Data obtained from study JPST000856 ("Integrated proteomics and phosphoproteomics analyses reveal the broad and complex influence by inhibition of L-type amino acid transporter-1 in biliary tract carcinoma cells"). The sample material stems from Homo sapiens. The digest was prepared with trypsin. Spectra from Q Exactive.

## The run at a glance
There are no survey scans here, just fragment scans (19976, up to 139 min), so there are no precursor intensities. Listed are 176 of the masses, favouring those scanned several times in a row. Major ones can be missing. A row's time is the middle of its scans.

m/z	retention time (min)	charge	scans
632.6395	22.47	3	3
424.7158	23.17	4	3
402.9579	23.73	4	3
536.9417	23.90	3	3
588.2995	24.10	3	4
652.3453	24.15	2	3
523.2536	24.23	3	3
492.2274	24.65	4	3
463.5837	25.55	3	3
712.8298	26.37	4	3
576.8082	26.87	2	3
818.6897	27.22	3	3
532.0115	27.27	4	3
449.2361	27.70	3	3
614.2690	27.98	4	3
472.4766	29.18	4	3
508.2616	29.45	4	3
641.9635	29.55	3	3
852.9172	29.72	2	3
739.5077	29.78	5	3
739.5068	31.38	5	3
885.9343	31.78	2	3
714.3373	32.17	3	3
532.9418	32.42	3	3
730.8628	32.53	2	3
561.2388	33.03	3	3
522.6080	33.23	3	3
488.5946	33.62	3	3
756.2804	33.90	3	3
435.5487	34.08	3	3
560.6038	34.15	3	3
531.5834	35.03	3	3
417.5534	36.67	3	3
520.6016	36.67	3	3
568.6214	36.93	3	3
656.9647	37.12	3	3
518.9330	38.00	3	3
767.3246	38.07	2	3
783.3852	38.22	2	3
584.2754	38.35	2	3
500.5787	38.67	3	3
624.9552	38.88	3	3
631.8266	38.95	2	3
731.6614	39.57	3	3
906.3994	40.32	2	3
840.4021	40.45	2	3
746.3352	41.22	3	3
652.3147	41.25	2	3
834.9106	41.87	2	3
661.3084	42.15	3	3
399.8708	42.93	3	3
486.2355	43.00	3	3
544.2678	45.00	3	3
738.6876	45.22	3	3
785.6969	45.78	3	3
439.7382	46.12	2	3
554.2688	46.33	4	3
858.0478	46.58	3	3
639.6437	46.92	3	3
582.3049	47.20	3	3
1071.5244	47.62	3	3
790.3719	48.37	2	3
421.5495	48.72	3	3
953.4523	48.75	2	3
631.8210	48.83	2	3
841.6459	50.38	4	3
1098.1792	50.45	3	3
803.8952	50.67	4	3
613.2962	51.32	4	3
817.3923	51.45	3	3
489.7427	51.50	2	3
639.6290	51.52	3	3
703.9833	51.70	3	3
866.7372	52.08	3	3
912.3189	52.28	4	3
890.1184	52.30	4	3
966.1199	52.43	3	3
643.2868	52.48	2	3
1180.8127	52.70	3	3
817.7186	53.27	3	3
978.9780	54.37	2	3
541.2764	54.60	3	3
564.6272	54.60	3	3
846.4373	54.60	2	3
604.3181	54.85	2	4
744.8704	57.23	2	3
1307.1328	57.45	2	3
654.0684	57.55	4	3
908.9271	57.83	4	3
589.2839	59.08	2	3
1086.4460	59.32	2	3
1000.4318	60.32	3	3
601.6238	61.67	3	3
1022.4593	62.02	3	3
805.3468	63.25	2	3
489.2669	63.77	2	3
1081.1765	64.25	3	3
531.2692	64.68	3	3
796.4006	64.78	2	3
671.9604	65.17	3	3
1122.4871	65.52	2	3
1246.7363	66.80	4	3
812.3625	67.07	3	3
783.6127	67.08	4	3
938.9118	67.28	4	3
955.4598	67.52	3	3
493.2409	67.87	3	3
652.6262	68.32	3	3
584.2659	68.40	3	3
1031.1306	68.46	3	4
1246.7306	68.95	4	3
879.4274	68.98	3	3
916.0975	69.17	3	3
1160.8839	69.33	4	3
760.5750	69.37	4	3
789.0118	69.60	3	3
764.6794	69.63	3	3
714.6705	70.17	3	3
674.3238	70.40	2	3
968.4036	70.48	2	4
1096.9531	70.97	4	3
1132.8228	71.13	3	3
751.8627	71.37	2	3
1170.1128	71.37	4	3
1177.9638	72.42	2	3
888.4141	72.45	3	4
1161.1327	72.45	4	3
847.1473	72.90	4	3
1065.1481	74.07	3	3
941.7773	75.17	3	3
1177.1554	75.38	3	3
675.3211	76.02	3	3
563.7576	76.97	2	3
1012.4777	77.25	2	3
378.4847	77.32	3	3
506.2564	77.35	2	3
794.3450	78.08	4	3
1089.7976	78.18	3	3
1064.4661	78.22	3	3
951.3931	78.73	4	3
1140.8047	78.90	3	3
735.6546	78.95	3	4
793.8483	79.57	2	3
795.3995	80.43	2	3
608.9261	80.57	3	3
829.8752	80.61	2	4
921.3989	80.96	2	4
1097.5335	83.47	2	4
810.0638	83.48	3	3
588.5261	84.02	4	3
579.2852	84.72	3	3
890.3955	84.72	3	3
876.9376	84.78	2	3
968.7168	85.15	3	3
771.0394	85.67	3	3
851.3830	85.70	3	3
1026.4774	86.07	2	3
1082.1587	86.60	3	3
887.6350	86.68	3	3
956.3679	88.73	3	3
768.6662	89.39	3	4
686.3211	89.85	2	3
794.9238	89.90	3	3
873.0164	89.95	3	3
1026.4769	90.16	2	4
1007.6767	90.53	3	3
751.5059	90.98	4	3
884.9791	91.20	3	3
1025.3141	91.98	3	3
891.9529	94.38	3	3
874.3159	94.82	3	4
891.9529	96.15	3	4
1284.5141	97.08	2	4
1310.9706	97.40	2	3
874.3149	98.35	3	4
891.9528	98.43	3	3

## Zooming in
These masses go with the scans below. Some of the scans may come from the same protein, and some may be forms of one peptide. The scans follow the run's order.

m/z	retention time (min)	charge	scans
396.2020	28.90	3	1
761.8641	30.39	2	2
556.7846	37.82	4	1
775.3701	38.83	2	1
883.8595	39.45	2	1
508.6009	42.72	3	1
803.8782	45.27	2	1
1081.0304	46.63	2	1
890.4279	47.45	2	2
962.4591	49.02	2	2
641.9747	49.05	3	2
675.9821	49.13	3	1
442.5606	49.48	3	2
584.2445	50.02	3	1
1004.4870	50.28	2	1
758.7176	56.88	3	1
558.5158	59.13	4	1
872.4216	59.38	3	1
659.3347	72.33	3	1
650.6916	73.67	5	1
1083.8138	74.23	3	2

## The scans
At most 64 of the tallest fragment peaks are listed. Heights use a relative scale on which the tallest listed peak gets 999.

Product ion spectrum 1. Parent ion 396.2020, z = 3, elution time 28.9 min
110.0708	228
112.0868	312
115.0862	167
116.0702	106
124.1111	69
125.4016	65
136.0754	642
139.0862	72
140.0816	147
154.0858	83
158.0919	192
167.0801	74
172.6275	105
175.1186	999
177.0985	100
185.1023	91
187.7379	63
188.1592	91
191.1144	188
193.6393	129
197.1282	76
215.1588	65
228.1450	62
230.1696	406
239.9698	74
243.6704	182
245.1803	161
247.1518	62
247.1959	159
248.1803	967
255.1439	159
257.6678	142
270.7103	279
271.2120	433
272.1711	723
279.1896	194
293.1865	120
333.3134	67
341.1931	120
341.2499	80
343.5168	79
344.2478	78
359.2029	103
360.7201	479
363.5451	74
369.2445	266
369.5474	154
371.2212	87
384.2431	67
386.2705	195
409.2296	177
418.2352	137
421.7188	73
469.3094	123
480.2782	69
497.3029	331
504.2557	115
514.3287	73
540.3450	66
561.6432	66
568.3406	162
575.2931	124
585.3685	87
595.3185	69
Matched peaks: imm R-NH3 112.0868 | imm Y 136.0754 | y1-NH3 158.0919 | y1 175.1186 | b1 2+ 193.6393 | whole tag 230.1696 | y2-NH3 255.1439 | b2 2+ 257.6678 | y2 272.1711 | b3 2+ 293.1865 | y3-H3PO4 341.1931 | p-H3PO4 3+ 363.5451 | b1 386.2705 | b5-H3PO4 2+ 409.2296 | b2-NH3 497.3029 | y4-H3PO4 504.2557 | b2 514.3287 | b3-NH3 568.3406 | y5-H3PO4 575.2931 | b3 585.3685
ID: [+229.1629]-RQAYS[+79.9663]PR
Certainty: 0.98
Other candidates: none close

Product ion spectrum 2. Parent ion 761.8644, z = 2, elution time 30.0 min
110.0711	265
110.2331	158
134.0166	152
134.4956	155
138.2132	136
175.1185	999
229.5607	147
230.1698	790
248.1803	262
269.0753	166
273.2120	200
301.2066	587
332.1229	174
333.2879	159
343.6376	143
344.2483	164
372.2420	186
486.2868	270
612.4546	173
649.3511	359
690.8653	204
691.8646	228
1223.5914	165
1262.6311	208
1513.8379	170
Matched peaks: y1 175.1185 | whole tag 230.1698 | a1 273.2120 | b1 301.2066 | a2 344.2483 | b2 372.2420 | b3 486.2868 | b4 649.3511
ID: [+229.1629]-AANYSSTS[+79.9663]TRR
Certainty: 0.25
Other candidates: [+229.1629]-AANYSS[+79.9663]TSTRR (prob. 0.25); [+229.1629]-AANYS[+79.9663]STSTRR (prob. 0.15); [+229.1629]-AANYSST[+79.9663]STRR (prob. 0.15)
Positional isomers that this scan does not fully resolve.

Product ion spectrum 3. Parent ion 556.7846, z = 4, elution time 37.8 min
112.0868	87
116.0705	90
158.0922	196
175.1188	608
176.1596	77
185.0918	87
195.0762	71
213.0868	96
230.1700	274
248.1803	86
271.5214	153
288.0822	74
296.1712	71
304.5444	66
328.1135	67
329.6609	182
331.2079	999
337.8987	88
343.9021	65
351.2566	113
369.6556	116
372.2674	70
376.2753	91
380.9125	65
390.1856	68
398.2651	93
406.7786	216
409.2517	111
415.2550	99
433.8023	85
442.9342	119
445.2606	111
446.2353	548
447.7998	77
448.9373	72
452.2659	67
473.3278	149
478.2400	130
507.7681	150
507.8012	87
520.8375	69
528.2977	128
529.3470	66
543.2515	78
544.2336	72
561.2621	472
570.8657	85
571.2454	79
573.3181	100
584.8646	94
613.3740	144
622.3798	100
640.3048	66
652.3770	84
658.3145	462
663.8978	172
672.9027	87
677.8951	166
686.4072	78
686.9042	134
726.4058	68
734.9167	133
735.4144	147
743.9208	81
Matched peaks: imm R-NH3 112.0868 | y1-NH3 158.0922 | y1 175.1188 | internal PD-CO 185.0918 | internal PD 213.0868 | whole tag 230.1700 | internal DDG 288.0822 | internal PDD 328.1135 | y6 2+ 329.6609 | y3 331.2079 | b2 2+ 372.2674 | b3-H3PO4 2+ 406.7786 | y4 446.2353 | y5-H2O 543.2515 | y10 2+ 544.2336 | y5 561.2621 | b6-H3PO4 2+ 584.8646 | b7-H3PO4 2+ 613.3740 | y6-H2O 640.3048 | y6 658.3145 | b8-H3PO4 2+ 677.8951 | b9-H3PO4 2+ 734.9167 | b9-H3PO4 2+ isotope 735.4144
ID: [+229.1629]-K[+229.1629]RS[+79.9663]VQEGENPDDGVR
Certainty: 0.99
Other candidates: none close

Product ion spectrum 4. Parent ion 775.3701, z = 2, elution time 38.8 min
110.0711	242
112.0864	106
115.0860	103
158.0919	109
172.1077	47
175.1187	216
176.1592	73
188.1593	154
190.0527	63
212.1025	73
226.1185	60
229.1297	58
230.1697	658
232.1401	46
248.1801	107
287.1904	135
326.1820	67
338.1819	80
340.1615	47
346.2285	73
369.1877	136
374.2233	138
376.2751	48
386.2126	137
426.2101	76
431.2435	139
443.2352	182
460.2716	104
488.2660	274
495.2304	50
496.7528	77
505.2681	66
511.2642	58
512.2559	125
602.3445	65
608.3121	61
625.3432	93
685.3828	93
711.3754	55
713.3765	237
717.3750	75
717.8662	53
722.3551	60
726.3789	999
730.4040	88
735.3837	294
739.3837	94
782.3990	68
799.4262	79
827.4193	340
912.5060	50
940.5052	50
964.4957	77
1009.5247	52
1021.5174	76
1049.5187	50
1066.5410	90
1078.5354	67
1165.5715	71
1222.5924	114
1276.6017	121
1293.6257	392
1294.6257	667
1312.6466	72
Matched peaks: imm R-NH3 112.0864 | y1-NH3 158.0919 | y1 175.1187 | internal GGP 212.1025 | internal PQ 226.1185 | whole tag 230.1697 | y2 232.1401 | b1 287.1904 | internal PQN 340.1615 | a2 346.2285 | y4-NH3 369.1877 | b2 374.2233 | y4 386.2126 | y5-NH3 426.2101 | b3 431.2435 | y5 443.2352 | a4 460.2716 | b4 488.2660 | y11-H3PO4 2+ 511.2642 | y6-H3PO4 512.2559 | y7-H3PO4 625.3432 | a6 685.3828 | b6 713.3765 | p-H3PO4 2+ 726.3789 | y8-H3PO4 739.3837 | a7 799.4262 | b7 827.4193 | a8 912.5060 | b8 940.5052 | y10-H3PO4 964.4957 | b9-H3PO4 1009.5247 | y11-H3PO4 1021.5174 | b10-H3PO4 1066.5410 | y12-H3PO4 1078.5354 | y13-H3PO4 1165.5715
ID: [+229.1629]-GSGGPQNLS[+79.9663]GPGGR
Certainty: 0.99
Other candidates: none close

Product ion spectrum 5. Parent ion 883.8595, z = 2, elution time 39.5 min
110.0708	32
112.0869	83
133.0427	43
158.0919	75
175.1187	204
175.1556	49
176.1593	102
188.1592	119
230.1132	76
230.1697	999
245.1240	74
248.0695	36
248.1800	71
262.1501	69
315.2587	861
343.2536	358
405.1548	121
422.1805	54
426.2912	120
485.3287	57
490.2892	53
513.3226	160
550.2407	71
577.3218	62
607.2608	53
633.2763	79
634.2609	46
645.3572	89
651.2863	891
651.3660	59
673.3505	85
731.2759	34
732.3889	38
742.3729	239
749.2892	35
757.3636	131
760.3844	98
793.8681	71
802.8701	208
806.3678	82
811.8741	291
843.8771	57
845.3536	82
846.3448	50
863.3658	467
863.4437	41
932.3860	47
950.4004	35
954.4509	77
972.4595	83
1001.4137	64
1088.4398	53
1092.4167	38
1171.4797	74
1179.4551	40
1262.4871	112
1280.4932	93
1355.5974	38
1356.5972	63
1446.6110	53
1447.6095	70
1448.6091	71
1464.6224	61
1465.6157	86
Matched peaks: imm R-NH3 112.0869 | imm C(cam) 133.0427 | y1-NH3 158.0919 | y1 175.1187 | internal TQ 230.1132 | whole tag 230.1697 | y2-NH3 245.1240 | internal SC[+57.0215] 248.0695 | y2 262.1501 | a1 315.2587 | b1 343.2536 | y3-NH3 405.1548 | y3 422.1805 | b2-CH4SO 426.2912 | b2 490.2892 | b3-CH4SO 513.3226 | y4 550.2407 | b3 577.3218 | y5-H2O 633.2763 | y5-NH3 634.2609 | y5 651.2863 | b4-CH4SO 673.3505 | y6-NH3 749.2892 | b5-H3PO4 806.3678 | y7-H2O 845.3536 | y7-NH3 846.3448 | y7 863.3658 | y8-H3PO4 932.3860 | y9-H3PO4 1092.4167 | y10-H3PO4 1179.4551
ID: [+229.1629]-IM[+15.9949]SC[+57.0215]S[+79.9663]PDTQC[+57.0215]SR
Certainty: 0.98
Other candidates: none close

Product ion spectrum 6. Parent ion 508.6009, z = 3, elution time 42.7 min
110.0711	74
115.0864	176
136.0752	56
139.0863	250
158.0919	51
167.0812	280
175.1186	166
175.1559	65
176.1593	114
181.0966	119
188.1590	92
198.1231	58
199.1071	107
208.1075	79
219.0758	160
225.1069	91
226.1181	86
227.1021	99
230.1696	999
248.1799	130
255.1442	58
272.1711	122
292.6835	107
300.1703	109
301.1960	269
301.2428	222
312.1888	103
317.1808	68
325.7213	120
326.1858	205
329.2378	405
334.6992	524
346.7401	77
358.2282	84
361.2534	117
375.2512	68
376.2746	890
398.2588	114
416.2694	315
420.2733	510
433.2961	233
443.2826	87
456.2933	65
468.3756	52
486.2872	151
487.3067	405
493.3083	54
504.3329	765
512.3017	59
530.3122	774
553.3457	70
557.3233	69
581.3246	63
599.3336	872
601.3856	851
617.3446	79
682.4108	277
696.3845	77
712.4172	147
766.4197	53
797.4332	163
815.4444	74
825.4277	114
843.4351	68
Matched peaks: internal PQ-CO 198.1231 | internal PE-CO 199.1071 | internal PQ 226.1181 | internal PE 227.1021 | whole tag 230.1696 | y3-NH3 2+ 292.6835 | y3 2+ 301.1960 | a1 301.2428 | b1 329.2378 | y1 376.2746 | b2-H2O 398.2588 | b2 416.2694 | y2-NH3 487.3067 | y2 504.3329 | b3-H2O 512.3017 | b3 530.3122 | b4-H3PO4 599.3336 | y3 601.3856 | b5-H3PO4 696.3845 | y4-H2O 712.4172 | b6-H3PO4 825.4277
ID: [+229.1629]-VSNS[+79.9663]PEPQK[+229.1629]
Certainty: 0.99
Other candidates: none close

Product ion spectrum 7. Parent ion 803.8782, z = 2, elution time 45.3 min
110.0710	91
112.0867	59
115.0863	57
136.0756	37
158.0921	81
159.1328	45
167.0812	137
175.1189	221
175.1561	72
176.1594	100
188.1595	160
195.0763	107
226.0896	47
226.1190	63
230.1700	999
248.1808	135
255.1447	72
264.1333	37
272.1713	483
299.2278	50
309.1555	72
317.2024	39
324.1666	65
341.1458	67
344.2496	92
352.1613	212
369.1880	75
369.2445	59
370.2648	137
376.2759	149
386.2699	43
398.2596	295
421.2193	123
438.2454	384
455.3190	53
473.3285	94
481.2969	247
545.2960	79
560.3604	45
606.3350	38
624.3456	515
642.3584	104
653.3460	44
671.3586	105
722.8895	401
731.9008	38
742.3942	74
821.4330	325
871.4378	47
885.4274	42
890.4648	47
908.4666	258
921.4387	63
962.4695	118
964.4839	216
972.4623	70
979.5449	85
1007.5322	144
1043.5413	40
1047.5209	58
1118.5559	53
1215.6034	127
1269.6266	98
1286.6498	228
Matched peaks: imm R-NH3 112.0867 | y1-NH3 158.0921 | y1 175.1189 | whole tag 230.1700 | y2-NH3 255.1447 | y2 272.1713 | a1 299.2278 | internal PQD 341.1458 | a2 370.2648 | b2 398.2596 | y4-H3PO4 438.2454 | b3-CH4SO 481.2969 | b3 545.2960 | b4-H2O 624.3456 | b6-CH4SO 821.4330 | b6 885.4274 | b7-CH4SO 908.4666 | y9-H3PO4 964.4839 | b7 972.4623 | b8-CH4SO 1007.5322
ID: [+229.1629]-PAM[+15.9949]PQDSVPS[+79.9663]PR
Certainty: 0.99
Other candidates: none close

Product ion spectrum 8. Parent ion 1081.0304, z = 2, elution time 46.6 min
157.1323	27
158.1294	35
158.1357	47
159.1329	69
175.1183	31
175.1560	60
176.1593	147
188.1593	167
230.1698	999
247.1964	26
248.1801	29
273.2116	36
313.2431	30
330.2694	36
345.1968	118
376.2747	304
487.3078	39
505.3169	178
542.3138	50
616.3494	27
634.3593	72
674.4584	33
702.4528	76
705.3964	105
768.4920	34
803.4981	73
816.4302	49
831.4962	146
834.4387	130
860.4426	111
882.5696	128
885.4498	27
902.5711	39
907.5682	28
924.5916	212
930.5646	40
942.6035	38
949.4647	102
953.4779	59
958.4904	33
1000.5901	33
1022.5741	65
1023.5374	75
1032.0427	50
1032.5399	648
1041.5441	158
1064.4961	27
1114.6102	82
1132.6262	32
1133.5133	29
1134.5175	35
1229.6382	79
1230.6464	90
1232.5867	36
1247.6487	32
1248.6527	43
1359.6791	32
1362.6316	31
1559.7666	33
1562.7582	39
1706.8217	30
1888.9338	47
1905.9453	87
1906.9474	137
Matched peaks: whole tag 230.1698 | b1 345.1968 | y1 376.2747 | y2-H2O 487.3078 | y2 505.3169 | y3-H2O 616.3494 | y3 634.3593 | a2 674.4584 | b2 702.4528 | y4 705.3964 | a3 803.4981 | y5-H2O 816.4302 | b3 831.4962 | y5 834.4387 | a4 902.5711 | b4 930.5646 | y6 949.4647 | p-H3PO4 2+ 1032.0427 | y7 1064.4961 | b6-H3PO4 1114.6102 | y8-H3PO4 1133.5133 | y8-H3PO4 isotope 1134.5175 | b7-H3PO4 1229.6382 | b7-H3PO4 isotope 1230.6464 | y9-H3PO4 1232.5867
ID: [+229.1629]-DK[+229.1629]EVS[+79.9663]DDEAEEK[+229.1629]
Certainty: 0.99
Other candidates: none close

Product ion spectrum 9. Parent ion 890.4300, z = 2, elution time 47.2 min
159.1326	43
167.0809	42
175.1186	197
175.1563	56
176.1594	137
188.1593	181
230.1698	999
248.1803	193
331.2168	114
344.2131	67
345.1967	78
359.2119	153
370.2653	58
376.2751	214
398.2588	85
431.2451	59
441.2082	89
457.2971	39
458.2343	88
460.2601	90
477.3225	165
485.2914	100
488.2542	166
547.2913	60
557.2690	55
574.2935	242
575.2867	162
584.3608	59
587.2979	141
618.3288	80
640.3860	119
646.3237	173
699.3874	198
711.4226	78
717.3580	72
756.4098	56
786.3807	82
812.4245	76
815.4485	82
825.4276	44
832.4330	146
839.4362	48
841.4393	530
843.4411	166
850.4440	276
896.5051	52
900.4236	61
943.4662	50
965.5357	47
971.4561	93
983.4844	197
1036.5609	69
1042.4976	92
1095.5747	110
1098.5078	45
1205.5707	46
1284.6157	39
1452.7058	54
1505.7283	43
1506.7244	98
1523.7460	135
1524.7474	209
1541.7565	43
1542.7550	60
Matched peaks: whole tag 230.1698 | a1 331.2168 | b1 359.2119 | y1 376.2751 | a2 460.2601 | y2 477.3225 | b2 488.2542 | a3 547.2913 | b3 575.2867 | a4 618.3288 | y3 640.3860 | b4 646.3237 | y4 711.4226 | b5 717.3580 | b6-H3PO4 786.3807 | p-H3PO4 2+ 841.4393 | y7 896.5051 | b8-H3PO4 900.4236 | b9-H3PO4 971.4561 | y9-H3PO4 1036.5609 | b10-H3PO4 1042.4976 | y10 1205.5707
ID: [+229.1629]-EESAAS[+79.9663]GGAAYTK[+229.1629]
Certainty: 0.99
Other candidates: none close

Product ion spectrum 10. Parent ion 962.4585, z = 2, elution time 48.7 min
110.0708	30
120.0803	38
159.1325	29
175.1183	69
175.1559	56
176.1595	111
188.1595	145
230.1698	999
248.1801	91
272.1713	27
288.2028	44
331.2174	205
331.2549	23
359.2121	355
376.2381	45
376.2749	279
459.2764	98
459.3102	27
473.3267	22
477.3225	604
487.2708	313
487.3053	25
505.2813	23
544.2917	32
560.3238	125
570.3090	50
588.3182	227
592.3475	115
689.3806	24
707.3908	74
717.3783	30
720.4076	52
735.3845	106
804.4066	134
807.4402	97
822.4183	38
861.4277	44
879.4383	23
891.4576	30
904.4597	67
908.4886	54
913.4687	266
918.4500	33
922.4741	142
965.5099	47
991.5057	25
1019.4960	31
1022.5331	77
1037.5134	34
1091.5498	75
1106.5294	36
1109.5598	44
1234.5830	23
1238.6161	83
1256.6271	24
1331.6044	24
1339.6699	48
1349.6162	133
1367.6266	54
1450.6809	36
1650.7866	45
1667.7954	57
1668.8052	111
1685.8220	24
Matched peaks: imm F 120.0803 | whole tag 230.1698 | a1 331.2174 | b1 359.2121 | y1 376.2749 | a2 459.2764 | y2-H2O 459.3102 | y2 477.3225 | b2 487.2708 | a3 560.3238 | b3-H2O 570.3090 | b3 588.3182 | y3 592.3475 | a4 707.3908 | b4-H2O 717.3783 | y4 720.4076 | b4 735.3845 | b5-H3PO4 804.4066 | y5 807.4402 | b6-H3PO4 861.4277 | y6-NH3 891.4576 | y6 908.4886 | p-H3PO4 2+ 913.4687 | b7-H3PO4 918.4500 | y7 965.5099 | b8-H3PO4 1019.4960 | y8 1022.5331 | y9-H3PO4 1091.5498 | b9-H3PO4 1106.5294 | b10-H3PO4 1234.5830 | y10-H3PO4 1238.6161 | y11-H3PO4 1339.6699 | b11-H3PO4 1349.6162
ID: [+229.1629]-EQTFS[+79.9663]GGTSQDTK[+229.1629]
Certainty: 0.98
Other candidates: none close

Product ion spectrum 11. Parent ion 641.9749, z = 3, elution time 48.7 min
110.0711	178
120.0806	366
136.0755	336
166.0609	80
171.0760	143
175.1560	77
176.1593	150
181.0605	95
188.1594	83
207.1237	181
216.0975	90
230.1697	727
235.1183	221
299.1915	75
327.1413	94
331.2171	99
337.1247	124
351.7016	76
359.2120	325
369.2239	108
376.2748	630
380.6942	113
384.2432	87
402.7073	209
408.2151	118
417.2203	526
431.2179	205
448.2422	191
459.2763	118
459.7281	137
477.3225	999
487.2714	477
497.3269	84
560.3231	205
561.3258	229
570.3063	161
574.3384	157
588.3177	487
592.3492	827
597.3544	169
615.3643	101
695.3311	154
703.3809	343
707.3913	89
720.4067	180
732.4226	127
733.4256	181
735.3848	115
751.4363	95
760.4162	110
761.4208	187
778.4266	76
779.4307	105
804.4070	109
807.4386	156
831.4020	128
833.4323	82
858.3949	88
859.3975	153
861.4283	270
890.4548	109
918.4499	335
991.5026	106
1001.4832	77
Same neutral mass as scan 10, at another charge and at about the same time. The peaks in common include that scan's b2, b3, b4, y1, y2, y3, y4 and y5.
Matched peaks: imm F 120.0806 | internal SQ 216.0975 | whole tag 230.1697 | a1 331.2171 | y4-H2O 2+ 351.7016 | b1 359.2120 | y1 376.2748 | a2 459.2763 | y2 477.3225 | b2 487.2714 | a3 560.3231 | b3-H2O 570.3063 | y3-H2O 574.3384 | b3 588.3177 | y3 592.3492 | y4-NH3 703.3809 | a4 707.3913 | y4 720.4067 | b4 735.3848 | b5-H3PO4 804.4070 | y5 807.4386 | b6-H3PO4 861.4283 | b7-H3PO4 918.4499
ID: [+229.1629]-EQTFS[+79.9663]GGTSQDTK[+229.1629]
Certainty: 0.99
Other candidates: none close

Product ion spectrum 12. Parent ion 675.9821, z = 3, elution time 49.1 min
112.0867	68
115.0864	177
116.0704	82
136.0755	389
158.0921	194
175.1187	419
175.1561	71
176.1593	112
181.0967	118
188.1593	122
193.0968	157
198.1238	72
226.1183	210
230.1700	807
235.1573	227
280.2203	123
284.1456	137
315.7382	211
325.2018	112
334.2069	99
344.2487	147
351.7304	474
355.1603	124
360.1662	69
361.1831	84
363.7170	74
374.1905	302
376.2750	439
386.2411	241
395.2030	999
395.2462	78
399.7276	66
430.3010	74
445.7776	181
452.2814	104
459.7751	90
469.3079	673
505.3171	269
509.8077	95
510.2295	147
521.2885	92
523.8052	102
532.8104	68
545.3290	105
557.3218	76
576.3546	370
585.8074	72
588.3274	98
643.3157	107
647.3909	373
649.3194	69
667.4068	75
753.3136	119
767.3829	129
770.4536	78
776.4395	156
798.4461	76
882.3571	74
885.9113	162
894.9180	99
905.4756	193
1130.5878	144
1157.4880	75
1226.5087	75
Matched peaks: imm R-NH3 112.0867 | imm Y 136.0755 | y1-NH3 158.0921 | y1 175.1187 | whole tag 230.1700 | b2 2+ 351.7304 | b3-H3PO4 2+ 386.2411 | y3 395.2030 | b4-H3PO4 2+ 459.7751 | y4 510.2295 | b5-H3PO4 2+ 523.8052 | b6-H3PO4 2+ 588.3274 | p-H3PO4 3+ 643.3157 | y6 753.3136 | b9-H3PO4 2+ 767.3829 | y7 882.3571 | y9 1157.4880 | y10-H3PO4 1226.5087
ID: [+229.1629]-K[+229.1629]DS[+79.9663]FQENEDGYR
Certainty: 0.99
Other candidates: none close

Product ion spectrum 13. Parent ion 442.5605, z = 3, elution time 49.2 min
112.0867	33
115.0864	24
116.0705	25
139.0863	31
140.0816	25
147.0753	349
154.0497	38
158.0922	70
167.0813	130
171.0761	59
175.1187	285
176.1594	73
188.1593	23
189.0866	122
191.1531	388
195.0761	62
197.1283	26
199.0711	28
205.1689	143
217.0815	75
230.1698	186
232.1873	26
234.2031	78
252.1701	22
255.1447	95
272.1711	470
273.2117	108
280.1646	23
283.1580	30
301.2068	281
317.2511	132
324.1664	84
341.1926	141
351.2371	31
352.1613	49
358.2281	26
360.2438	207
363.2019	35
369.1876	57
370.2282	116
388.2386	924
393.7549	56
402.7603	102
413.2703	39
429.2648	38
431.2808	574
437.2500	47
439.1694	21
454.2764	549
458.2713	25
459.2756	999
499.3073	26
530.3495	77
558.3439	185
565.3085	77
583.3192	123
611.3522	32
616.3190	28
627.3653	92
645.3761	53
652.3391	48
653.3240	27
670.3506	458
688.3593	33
Matched peaks: imm R-NH3 112.0867 | y1-NH3 158.0922 | y1 175.1187 | internal SE-CO 189.0866 | internal SE-H2O 199.0711 | internal SE 217.0815 | whole tag 230.1698 | y2-NH3 255.1447 | y2 272.1711 | a1 273.2117 | b1 301.2068 | y3-H3PO4 341.1926 | a2 360.2438 | b2-H2O 370.2282 | b2 388.2386 | a3 431.2808 | y3 439.1694 | y4-H3PO4 454.2764 | b3 459.2756 | a4 530.3495 | b4 558.3439 | y5-H3PO4 583.3192 | b5-H2O 627.3653 | b5 645.3761 | y6-H3PO4 670.3506
ID: [+229.1629]-ASAVSELS[+79.9663]PR
Certainty: 0.99
Other candidates: none close

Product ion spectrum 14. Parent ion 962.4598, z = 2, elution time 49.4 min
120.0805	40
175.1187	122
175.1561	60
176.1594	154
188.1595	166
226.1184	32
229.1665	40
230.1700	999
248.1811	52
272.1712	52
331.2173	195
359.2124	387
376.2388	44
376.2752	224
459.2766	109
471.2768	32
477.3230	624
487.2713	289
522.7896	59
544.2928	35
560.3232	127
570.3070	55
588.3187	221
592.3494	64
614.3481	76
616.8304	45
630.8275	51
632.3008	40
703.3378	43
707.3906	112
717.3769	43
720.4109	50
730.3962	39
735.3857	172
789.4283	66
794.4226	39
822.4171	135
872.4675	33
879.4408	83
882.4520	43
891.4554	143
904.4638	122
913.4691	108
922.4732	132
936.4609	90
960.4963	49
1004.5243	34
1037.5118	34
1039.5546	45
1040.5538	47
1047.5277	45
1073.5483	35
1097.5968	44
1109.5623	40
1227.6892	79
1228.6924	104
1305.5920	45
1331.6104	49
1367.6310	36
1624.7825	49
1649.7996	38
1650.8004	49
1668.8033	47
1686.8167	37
Same neutral mass as scan 11, in a different charge state. A modification may sit on another residue here, which would move the fragments between the two sites. Recurring here: scan 11's b1, b2, b3, b4, y1, y2, y3 and y4.
Matched peaks: imm F 120.0805 | whole tag 230.1700 | a1 331.2173 | b1 359.2124 | y1 376.2752 | a2 459.2766 | y2 477.3230 | b2 487.2713 | a3 560.3232 | b3-H2O 570.3070 | b3 588.3187 | y3 592.3494 | a4 707.3906 | b4-H2O 717.3769 | y4 720.4109 | b4 735.3857 | y5-H3PO4 789.4283 | a5 794.4226 | b5 822.4171 | b6 879.4408 | p-H3PO4 2+ 913.4691 | b7 936.4609 | y8-H3PO4 1004.5243 | b8 1037.5118
ID: [+229.1629]-EQTFSGGTS[+79.9663]QDTK[+229.1629]
Certainty: 0.98
Other candidates: none close

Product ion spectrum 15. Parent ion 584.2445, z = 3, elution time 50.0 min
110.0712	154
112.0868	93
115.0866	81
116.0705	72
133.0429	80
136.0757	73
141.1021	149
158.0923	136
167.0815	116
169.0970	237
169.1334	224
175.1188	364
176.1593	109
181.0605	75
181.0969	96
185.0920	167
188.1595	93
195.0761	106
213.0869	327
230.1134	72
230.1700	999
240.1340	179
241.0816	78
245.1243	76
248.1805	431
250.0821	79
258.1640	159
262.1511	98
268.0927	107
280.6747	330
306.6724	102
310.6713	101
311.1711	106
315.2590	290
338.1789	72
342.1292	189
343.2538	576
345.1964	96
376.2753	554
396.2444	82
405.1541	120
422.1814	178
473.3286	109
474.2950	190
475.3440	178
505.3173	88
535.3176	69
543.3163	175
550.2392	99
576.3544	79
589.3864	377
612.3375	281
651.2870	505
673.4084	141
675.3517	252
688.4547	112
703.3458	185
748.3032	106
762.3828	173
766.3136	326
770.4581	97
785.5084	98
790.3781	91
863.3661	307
Relative to scan 5, the neutral mass is about 15.99 Da lighter. The peaks in common include that scan's b1, y1, y2, y3, y4, y5 and y7. Moved by the same mass: scan 5's b2 to 474.2950.
Matched peaks: imm R-NH3 112.0868 | imm C(cam) 133.0429 | y1-NH3 158.0923 | y1 175.1188 | whole tag 230.1700 | y2-NH3 245.1243 | y2 262.1511 | a1 315.2590 | b1 343.2538 | y3-NH3 405.1541 | y3 422.1814 | b2 474.2950 | b3-H3PO4 543.3163 | y4 550.2392 | y5 651.2870 | b4-H3PO4 703.3458 | y6-H2O 748.3032 | y6 766.3136 | b5-H3PO4 790.3781 | y7 863.3661
ID: [+229.1629]-IMS[+79.9663]C[+57.0215]SPDTQC[+57.0215]SR
Certainty: 0.75
Other candidates: [+229.1629]-IMSC[+57.0215]S[+79.9663]PDTQC[+57.0215]SR (prob. 0.25)
Positional isomers that this scan does not fully resolve.

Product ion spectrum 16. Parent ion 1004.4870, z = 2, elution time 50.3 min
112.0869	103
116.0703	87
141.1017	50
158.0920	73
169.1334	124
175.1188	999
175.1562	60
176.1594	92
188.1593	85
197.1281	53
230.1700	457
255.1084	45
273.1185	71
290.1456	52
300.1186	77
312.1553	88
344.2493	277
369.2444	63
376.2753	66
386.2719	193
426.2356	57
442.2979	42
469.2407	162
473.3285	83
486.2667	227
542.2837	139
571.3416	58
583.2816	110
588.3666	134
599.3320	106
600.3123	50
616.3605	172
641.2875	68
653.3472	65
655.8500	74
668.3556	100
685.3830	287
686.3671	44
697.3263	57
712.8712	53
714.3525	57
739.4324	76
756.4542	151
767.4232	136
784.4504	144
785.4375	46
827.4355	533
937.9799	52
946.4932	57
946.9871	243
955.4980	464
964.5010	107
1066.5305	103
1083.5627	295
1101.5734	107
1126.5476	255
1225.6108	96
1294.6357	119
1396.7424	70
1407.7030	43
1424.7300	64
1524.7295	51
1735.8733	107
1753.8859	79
Matched peaks: imm R-NH3 112.0869 | y1-NH3 158.0920 | internal VP-CO 169.1334 | y1 175.1188 | internal VP 197.1281 | whole tag 230.1700 | y2-NH3 273.1185 | y2 290.1456 | internal PSD 300.1186 | internal PVD 312.1553 | b1 386.2719 | y4-NH3 469.2407 | y4 486.2667 | b8-H3PO4 2+ 542.2837 | y5-NH3 583.2816 | a3 588.3666 | b3-NH3 599.3320 | y5 600.3123 | b3 616.3605 | internal PSDINN 641.2875 | b10-H3PO4 2+ 655.8500 | b4-H3PO4 685.3830 | y6-NH3 697.3263 | b11-H3PO4 2+ 712.8712 | y6 714.3525 | b5-H3PO4 784.4504 | y7 827.4355 | p-H3PO4 2+ 955.4980 | b8-H3PO4 1083.5627 | y10 1126.5476 | y11 1225.6108 | b11-H3PO4 1424.7300 | y14-H3PO4 1524.7295 | b14-H3PO4 1735.8733
ID: [+229.1629]-RTES[+79.9663]VPSDINNPVDR
Certainty: 0.95
Other candidates: none close

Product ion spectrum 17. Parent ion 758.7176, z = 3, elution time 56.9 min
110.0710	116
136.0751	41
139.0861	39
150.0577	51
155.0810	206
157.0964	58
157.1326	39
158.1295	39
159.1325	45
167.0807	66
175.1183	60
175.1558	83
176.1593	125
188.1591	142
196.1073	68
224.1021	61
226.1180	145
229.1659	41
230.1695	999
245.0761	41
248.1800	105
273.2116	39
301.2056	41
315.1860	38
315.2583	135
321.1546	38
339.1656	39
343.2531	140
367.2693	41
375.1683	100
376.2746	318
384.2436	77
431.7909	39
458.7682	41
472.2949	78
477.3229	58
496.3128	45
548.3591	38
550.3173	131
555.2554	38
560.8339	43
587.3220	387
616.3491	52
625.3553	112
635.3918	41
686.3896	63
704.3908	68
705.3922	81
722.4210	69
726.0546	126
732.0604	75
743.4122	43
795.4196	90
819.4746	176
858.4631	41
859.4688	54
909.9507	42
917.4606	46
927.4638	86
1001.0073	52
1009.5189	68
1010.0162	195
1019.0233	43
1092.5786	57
Matched peaks: whole tag 230.1695 | a1 315.2583 | b1 343.2531 | y2 2+ 367.2693 | y1 376.2746 | y3 2+ 431.7909 | b2 472.2949 | y4 2+ 496.3128 | y5 2+ 560.8339 | b3 587.3220 | y6-H2O 2+ 616.3491 | y6 2+ 625.3553 | b4 686.3896 | p-H3PO4 3+ 726.0546 | b5 743.4122 | y10-H3PO4 2+ 795.4196 | y12-H3PO4 2+ 917.4606 | b7-H3PO4 927.4638
ID: [+229.1629]-IEDVGS[+79.9663]DEEEEK[+229.1629]K[+229.1629]
Certainty: 0.99
Other candidates: none close

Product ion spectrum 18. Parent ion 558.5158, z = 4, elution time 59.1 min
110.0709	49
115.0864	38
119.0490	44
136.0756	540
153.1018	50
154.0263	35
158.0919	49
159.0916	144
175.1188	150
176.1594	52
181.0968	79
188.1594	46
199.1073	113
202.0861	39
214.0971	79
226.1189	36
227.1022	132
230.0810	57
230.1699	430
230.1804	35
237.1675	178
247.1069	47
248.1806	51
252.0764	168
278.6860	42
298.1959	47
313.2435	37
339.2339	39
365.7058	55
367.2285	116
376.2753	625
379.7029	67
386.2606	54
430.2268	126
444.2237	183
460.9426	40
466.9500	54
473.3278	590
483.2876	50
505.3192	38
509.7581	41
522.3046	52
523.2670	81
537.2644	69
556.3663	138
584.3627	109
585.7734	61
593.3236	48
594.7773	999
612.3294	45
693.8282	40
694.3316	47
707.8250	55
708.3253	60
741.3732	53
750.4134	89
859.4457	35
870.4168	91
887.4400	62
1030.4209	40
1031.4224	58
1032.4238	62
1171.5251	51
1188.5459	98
Matched peaks: imm Y 136.0756 | imm W 159.0916 | internal PE-CO 199.1073 | internal PE 227.1022 | whole tag 230.1699 | y2 2+ 237.1675 | y3-H3PO4 2+ 278.6860 | y1 376.2753 | b4 2+ 379.7029 | b5 2+ 444.2237 | y2 473.3278 | b2-NH3 483.2876 | b6 2+ 537.2644 | y3-H3PO4 556.3663 | b7-H2O 2+ 585.7734 | b7 2+ 594.7773 | b3-NH3 612.3294 | b9 2+ 707.8250 | b9 2+ isotope 708.3253 | b4-NH3 741.3732 | a5 859.4457 | b5-NH3 870.4168 | b5 887.4400 | b7-NH3 1171.5251 | b7 1188.5459
ID: [+229.1629]-NREEEWDPEYT[+79.9663]PK[+229.1629]
Certainty: 0.98
Other candidates: none close

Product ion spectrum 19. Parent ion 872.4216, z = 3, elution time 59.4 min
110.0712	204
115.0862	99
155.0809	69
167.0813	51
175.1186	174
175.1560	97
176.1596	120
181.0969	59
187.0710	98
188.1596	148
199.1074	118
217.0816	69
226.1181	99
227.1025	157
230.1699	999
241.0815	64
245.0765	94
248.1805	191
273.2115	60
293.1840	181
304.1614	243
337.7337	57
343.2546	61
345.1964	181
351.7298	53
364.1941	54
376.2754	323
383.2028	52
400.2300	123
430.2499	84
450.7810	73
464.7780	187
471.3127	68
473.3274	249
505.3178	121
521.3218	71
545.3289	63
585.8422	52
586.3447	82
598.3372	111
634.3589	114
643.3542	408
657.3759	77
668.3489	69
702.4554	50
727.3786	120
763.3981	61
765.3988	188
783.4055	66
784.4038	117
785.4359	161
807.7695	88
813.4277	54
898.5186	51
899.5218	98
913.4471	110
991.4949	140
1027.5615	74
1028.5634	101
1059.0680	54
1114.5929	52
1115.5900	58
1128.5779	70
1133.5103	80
Matched peaks: whole tag 230.1699 | b1 345.1964 | b2 2+ 351.7298 | y1 376.2754 | b4 2+ 464.7780 | y2 505.3178 | b5 2+ 521.3218 | b6 2+ 585.8422 | y3 634.3589 | b7 2+ 643.3542 | b2 702.4554 | y4 763.3981 | b11-H3PO4 2+ 813.4277 | y8-H3PO4 1133.5103
ID: [+229.1629]-DK[+229.1629]PEIEDVGS[+79.9663]DEEEEK[+229.1629]
Certainty: 0.99
Other candidates: none close

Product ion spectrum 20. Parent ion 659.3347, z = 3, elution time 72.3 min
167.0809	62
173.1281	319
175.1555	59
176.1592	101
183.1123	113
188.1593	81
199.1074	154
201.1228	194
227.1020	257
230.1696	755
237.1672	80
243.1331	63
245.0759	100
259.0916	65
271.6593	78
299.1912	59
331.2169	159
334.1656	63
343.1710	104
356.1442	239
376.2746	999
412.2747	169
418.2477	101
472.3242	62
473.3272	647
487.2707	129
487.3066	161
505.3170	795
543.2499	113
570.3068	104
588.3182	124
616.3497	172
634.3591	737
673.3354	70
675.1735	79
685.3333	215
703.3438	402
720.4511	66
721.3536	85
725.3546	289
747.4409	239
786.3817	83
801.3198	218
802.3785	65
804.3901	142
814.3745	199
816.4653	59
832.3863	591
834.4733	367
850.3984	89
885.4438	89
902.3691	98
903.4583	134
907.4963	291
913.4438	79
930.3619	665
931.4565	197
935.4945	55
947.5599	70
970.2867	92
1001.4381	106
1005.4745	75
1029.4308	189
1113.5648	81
Matched peaks: internal LS-CO 173.1281 | internal LS-H2O 183.1123 | internal LS 201.1228 | whole tag 230.1696 | internal LE 243.1331 | internal DE 245.0759 | internal EE 259.0916 | b1 331.2169 | y1 376.2746 | b2 418.2477 | b3-H3PO4 487.2707 | y2-H2O 487.3066 | y2 505.3170 | b4-H3PO4 588.3182 | y3-H2O 616.3497 | y3 634.3591 | b5-H3PO4 703.3438 | y4 747.4409 | b5 801.3198 | y5-H2O 816.4653 | b6-H3PO4 832.3863 | y5 834.4733 | a6 902.3691 | b6 930.3619 | b7-H3PO4 931.4565 | y6 947.5599 | a7 1001.4381 | b7 1029.4308
ID: [+229.1629]-TSS[+79.9663]TDEVLSLEEK[+229.1629]
Certainty: 0.80
Other candidates: [+229.1629]-TSST[+79.9663]DEVLSLEEK[+229.1629] (prob. 0.15)
Positional isomers that this scan does not fully resolve.

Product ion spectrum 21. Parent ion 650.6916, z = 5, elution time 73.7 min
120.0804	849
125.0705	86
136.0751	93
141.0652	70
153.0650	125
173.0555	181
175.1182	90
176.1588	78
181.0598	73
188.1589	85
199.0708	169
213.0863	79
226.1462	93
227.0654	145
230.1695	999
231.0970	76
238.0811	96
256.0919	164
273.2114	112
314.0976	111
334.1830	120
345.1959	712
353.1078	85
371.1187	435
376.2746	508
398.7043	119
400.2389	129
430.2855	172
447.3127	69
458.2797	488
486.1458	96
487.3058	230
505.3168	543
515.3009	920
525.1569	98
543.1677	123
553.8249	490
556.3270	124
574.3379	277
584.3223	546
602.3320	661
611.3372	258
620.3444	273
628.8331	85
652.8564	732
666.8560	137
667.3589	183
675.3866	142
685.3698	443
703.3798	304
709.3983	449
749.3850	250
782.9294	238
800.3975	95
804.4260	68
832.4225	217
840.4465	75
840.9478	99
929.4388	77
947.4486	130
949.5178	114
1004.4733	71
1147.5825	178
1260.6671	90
Matched peaks: imm F 120.0804 | internal DG 173.0555 | internal TE-H2O 213.0863 | whole tag 230.1695 | internal TE 231.0970 | b1 345.1959 | y1 376.2746 | a2 430.2855 | b2 458.2797 | a3 487.3058 | y2 505.3168 | b3 515.3009 | y5 2+ 553.8249 | a4 574.3379 | b4-H2O 584.3223 | b4 602.3320 | y6 2+ 611.3372 | y3 620.3444 | y7-H3PO4 2+ 652.8564 | a5 675.3866 | b5-H2O 685.3698 | b5 703.3798 | y8-H3PO4 2+ 709.3983 | y4 749.3850 | y9-H3PO4 2+ 782.9294 | a6 804.4260 | b6 832.4225 | y10-H3PO4 2+ 840.4465 | y10-H3PO4 2+ isotope 840.9478 | b7-H2O 929.4388 | b7 947.4486 | b8 1004.4733
ID: [+229.1629]-DLGSTEDGDGT[+79.9663]DDFLT[+79.9663]DK[+229.1629]EDEK[+229.1629]
Certainty: 0.99
Other candidates: none close

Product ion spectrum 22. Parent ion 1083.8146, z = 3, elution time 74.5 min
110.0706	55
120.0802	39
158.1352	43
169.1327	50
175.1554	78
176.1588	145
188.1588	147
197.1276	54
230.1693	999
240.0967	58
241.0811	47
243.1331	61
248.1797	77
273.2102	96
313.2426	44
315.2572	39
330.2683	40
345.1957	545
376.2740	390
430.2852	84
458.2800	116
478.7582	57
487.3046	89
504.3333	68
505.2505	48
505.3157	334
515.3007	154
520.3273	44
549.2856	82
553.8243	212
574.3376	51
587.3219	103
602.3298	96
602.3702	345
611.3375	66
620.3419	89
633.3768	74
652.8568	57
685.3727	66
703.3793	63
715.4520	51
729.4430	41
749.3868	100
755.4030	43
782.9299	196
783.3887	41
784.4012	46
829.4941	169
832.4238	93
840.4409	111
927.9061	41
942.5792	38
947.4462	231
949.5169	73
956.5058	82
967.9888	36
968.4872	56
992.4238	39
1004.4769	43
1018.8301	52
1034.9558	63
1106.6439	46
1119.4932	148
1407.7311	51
Same neutral mass as scan 21, at another charge. Shared peaks include scan 21's b7, b8, y1, y2, y3, y4, y5 2+ and y6 2+.
Matched peaks: imm F 120.0802 | whole tag 230.1693 | b1 345.1957 | y1 376.2740 | a2 430.2852 | b2 458.2800 | a3 487.3046 | y2 505.3157 | b3 515.3007 | y5 2+ 553.8243 | a4 574.3376 | b4 602.3298 | y6 2+ 611.3375 | y3 620.3419 | y7-H3PO4 2+ 652.8568 | b5-H2O 685.3727 | b5 703.3793 | y4 749.3868 | y9-H3PO4 2+ 782.9299 | b6 832.4238 | y10-H3PO4 2+ 840.4409 | b7 947.4462 | b8 1004.4769 | y5 1106.6439 | b9 1119.4932
ID: [+229.1629]-DLGSTEDGDGT[+79.9663]DDFLT[+79.9663]DK[+229.1629]EDEK[+229.1629]
Certainty: 0.99
Other candidates: none close

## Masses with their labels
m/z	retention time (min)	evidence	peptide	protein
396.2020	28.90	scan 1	[+229.1629]-RQAYS[+79.9663]PR	THRAP3
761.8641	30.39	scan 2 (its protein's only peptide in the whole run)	[+229.1629]-AANYSSTS[+79.9663]TRR (site uncertain)	TMEM43 (rests on one peptide)
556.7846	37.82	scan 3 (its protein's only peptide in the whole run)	[+229.1629]-K[+229.1629]RS[+79.9663]VQEGENPDDGVR	RBM34 (rests on one peptide)
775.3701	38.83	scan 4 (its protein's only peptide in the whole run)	[+229.1629]-GSGGPQNLS[+79.9663]GPGGR	SMG9 (rests on one peptide)
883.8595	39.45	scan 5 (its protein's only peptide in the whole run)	[+229.1629]-IM[+15.9949]SC[+57.0215]S[+79.9663]PDTQC[+57.0215]SR	UBE2O (rests on one peptide)
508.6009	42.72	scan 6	[+229.1629]-VSNS[+79.9663]PEPQK[+229.1629]	SPAG9
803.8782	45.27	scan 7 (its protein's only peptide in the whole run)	[+229.1629]-PAM[+15.9949]PQDSVPS[+79.9663]PR	ACLY (rests on one peptide)
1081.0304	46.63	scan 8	[+229.1629]-DK[+229.1629]EVS[+79.9663]DDEAEEK[+229.1629]	HSP90AA1
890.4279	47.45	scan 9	[+229.1629]-EESAAS[+79.9663]GGAAYTK[+229.1629]	THRAP3
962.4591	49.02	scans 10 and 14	[+229.1629]-EQTFSGGTS[+79.9663]QDTK[+229.1629]	THRAP3
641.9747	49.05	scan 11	[+229.1629]-EQTFS[+79.9663]GGTSQDTK[+229.1629]	THRAP3
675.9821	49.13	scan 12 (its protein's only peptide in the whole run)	[+229.1629]-K[+229.1629]DS[+79.9663]FQENEDGYR	TUT7 (rests on one peptide)
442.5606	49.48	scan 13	[+229.1629]-ASAVSELS[+79.9663]PR	THRAP3
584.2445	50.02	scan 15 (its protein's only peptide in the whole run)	[+229.1629]-IMS[+79.9663]C[+57.0215]SPDTQC[+57.0215]SR (site uncertain)	UBE2O (rests on one peptide)
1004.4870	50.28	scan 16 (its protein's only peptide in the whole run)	[+229.1629]-RTES[+79.9663]VPSDINNPVDR	KSR1 (rests on one peptide)
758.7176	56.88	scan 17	[+229.1629]-IEDVGS[+79.9663]DEEEEK[+229.1629]K[+229.1629]	HSP90AA1 (or a close relative)
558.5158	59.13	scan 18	[+229.1629]-NREEEWDPEYT[+79.9663]PK[+229.1629]	THRAP3
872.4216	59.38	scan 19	[+229.1629]-DK[+229.1629]PEIEDVGS[+79.9663]DEEEEK[+229.1629]	HSP90AA1 (or a close relative)
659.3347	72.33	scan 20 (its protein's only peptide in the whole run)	[+229.1629]-TSS[+79.9663]TDEVLSLEEK[+229.1629] (site uncertain)	TCF3 (rests on one peptide)
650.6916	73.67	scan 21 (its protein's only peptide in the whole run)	[+229.1629]-DLGSTEDGDGT[+79.9663]DDFLT[+79.9663]DK[+229.1629]EDEK[+229.1629]	SURF2 (rests on one peptide)
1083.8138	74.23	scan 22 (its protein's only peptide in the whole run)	[+229.1629]-DLGSTEDGDGT[+79.9663]DDFLT[+79.9663]DK[+229.1629]EDEK[+229.1629]	SURF2 (rests on one peptide)

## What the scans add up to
- Scans 1, 9, 10, 11, 13, 14 and 18: 5 peptides of Thyroid hormone receptor-associated protein 3 (THRAP3, Q9Y2W1). These scans cover residues 115-121, 203-215, 236-245, 334-346 and 864-876 of its 955 residues.
- Scans 8, 17 and 19: 3 peptides of Heat shock protein HSP 90-alpha (HSP90AA1, P07900). These scans cover residues 227-238 and 254-270 of its 732 residues. 2 of the peptides could also come from a close relative.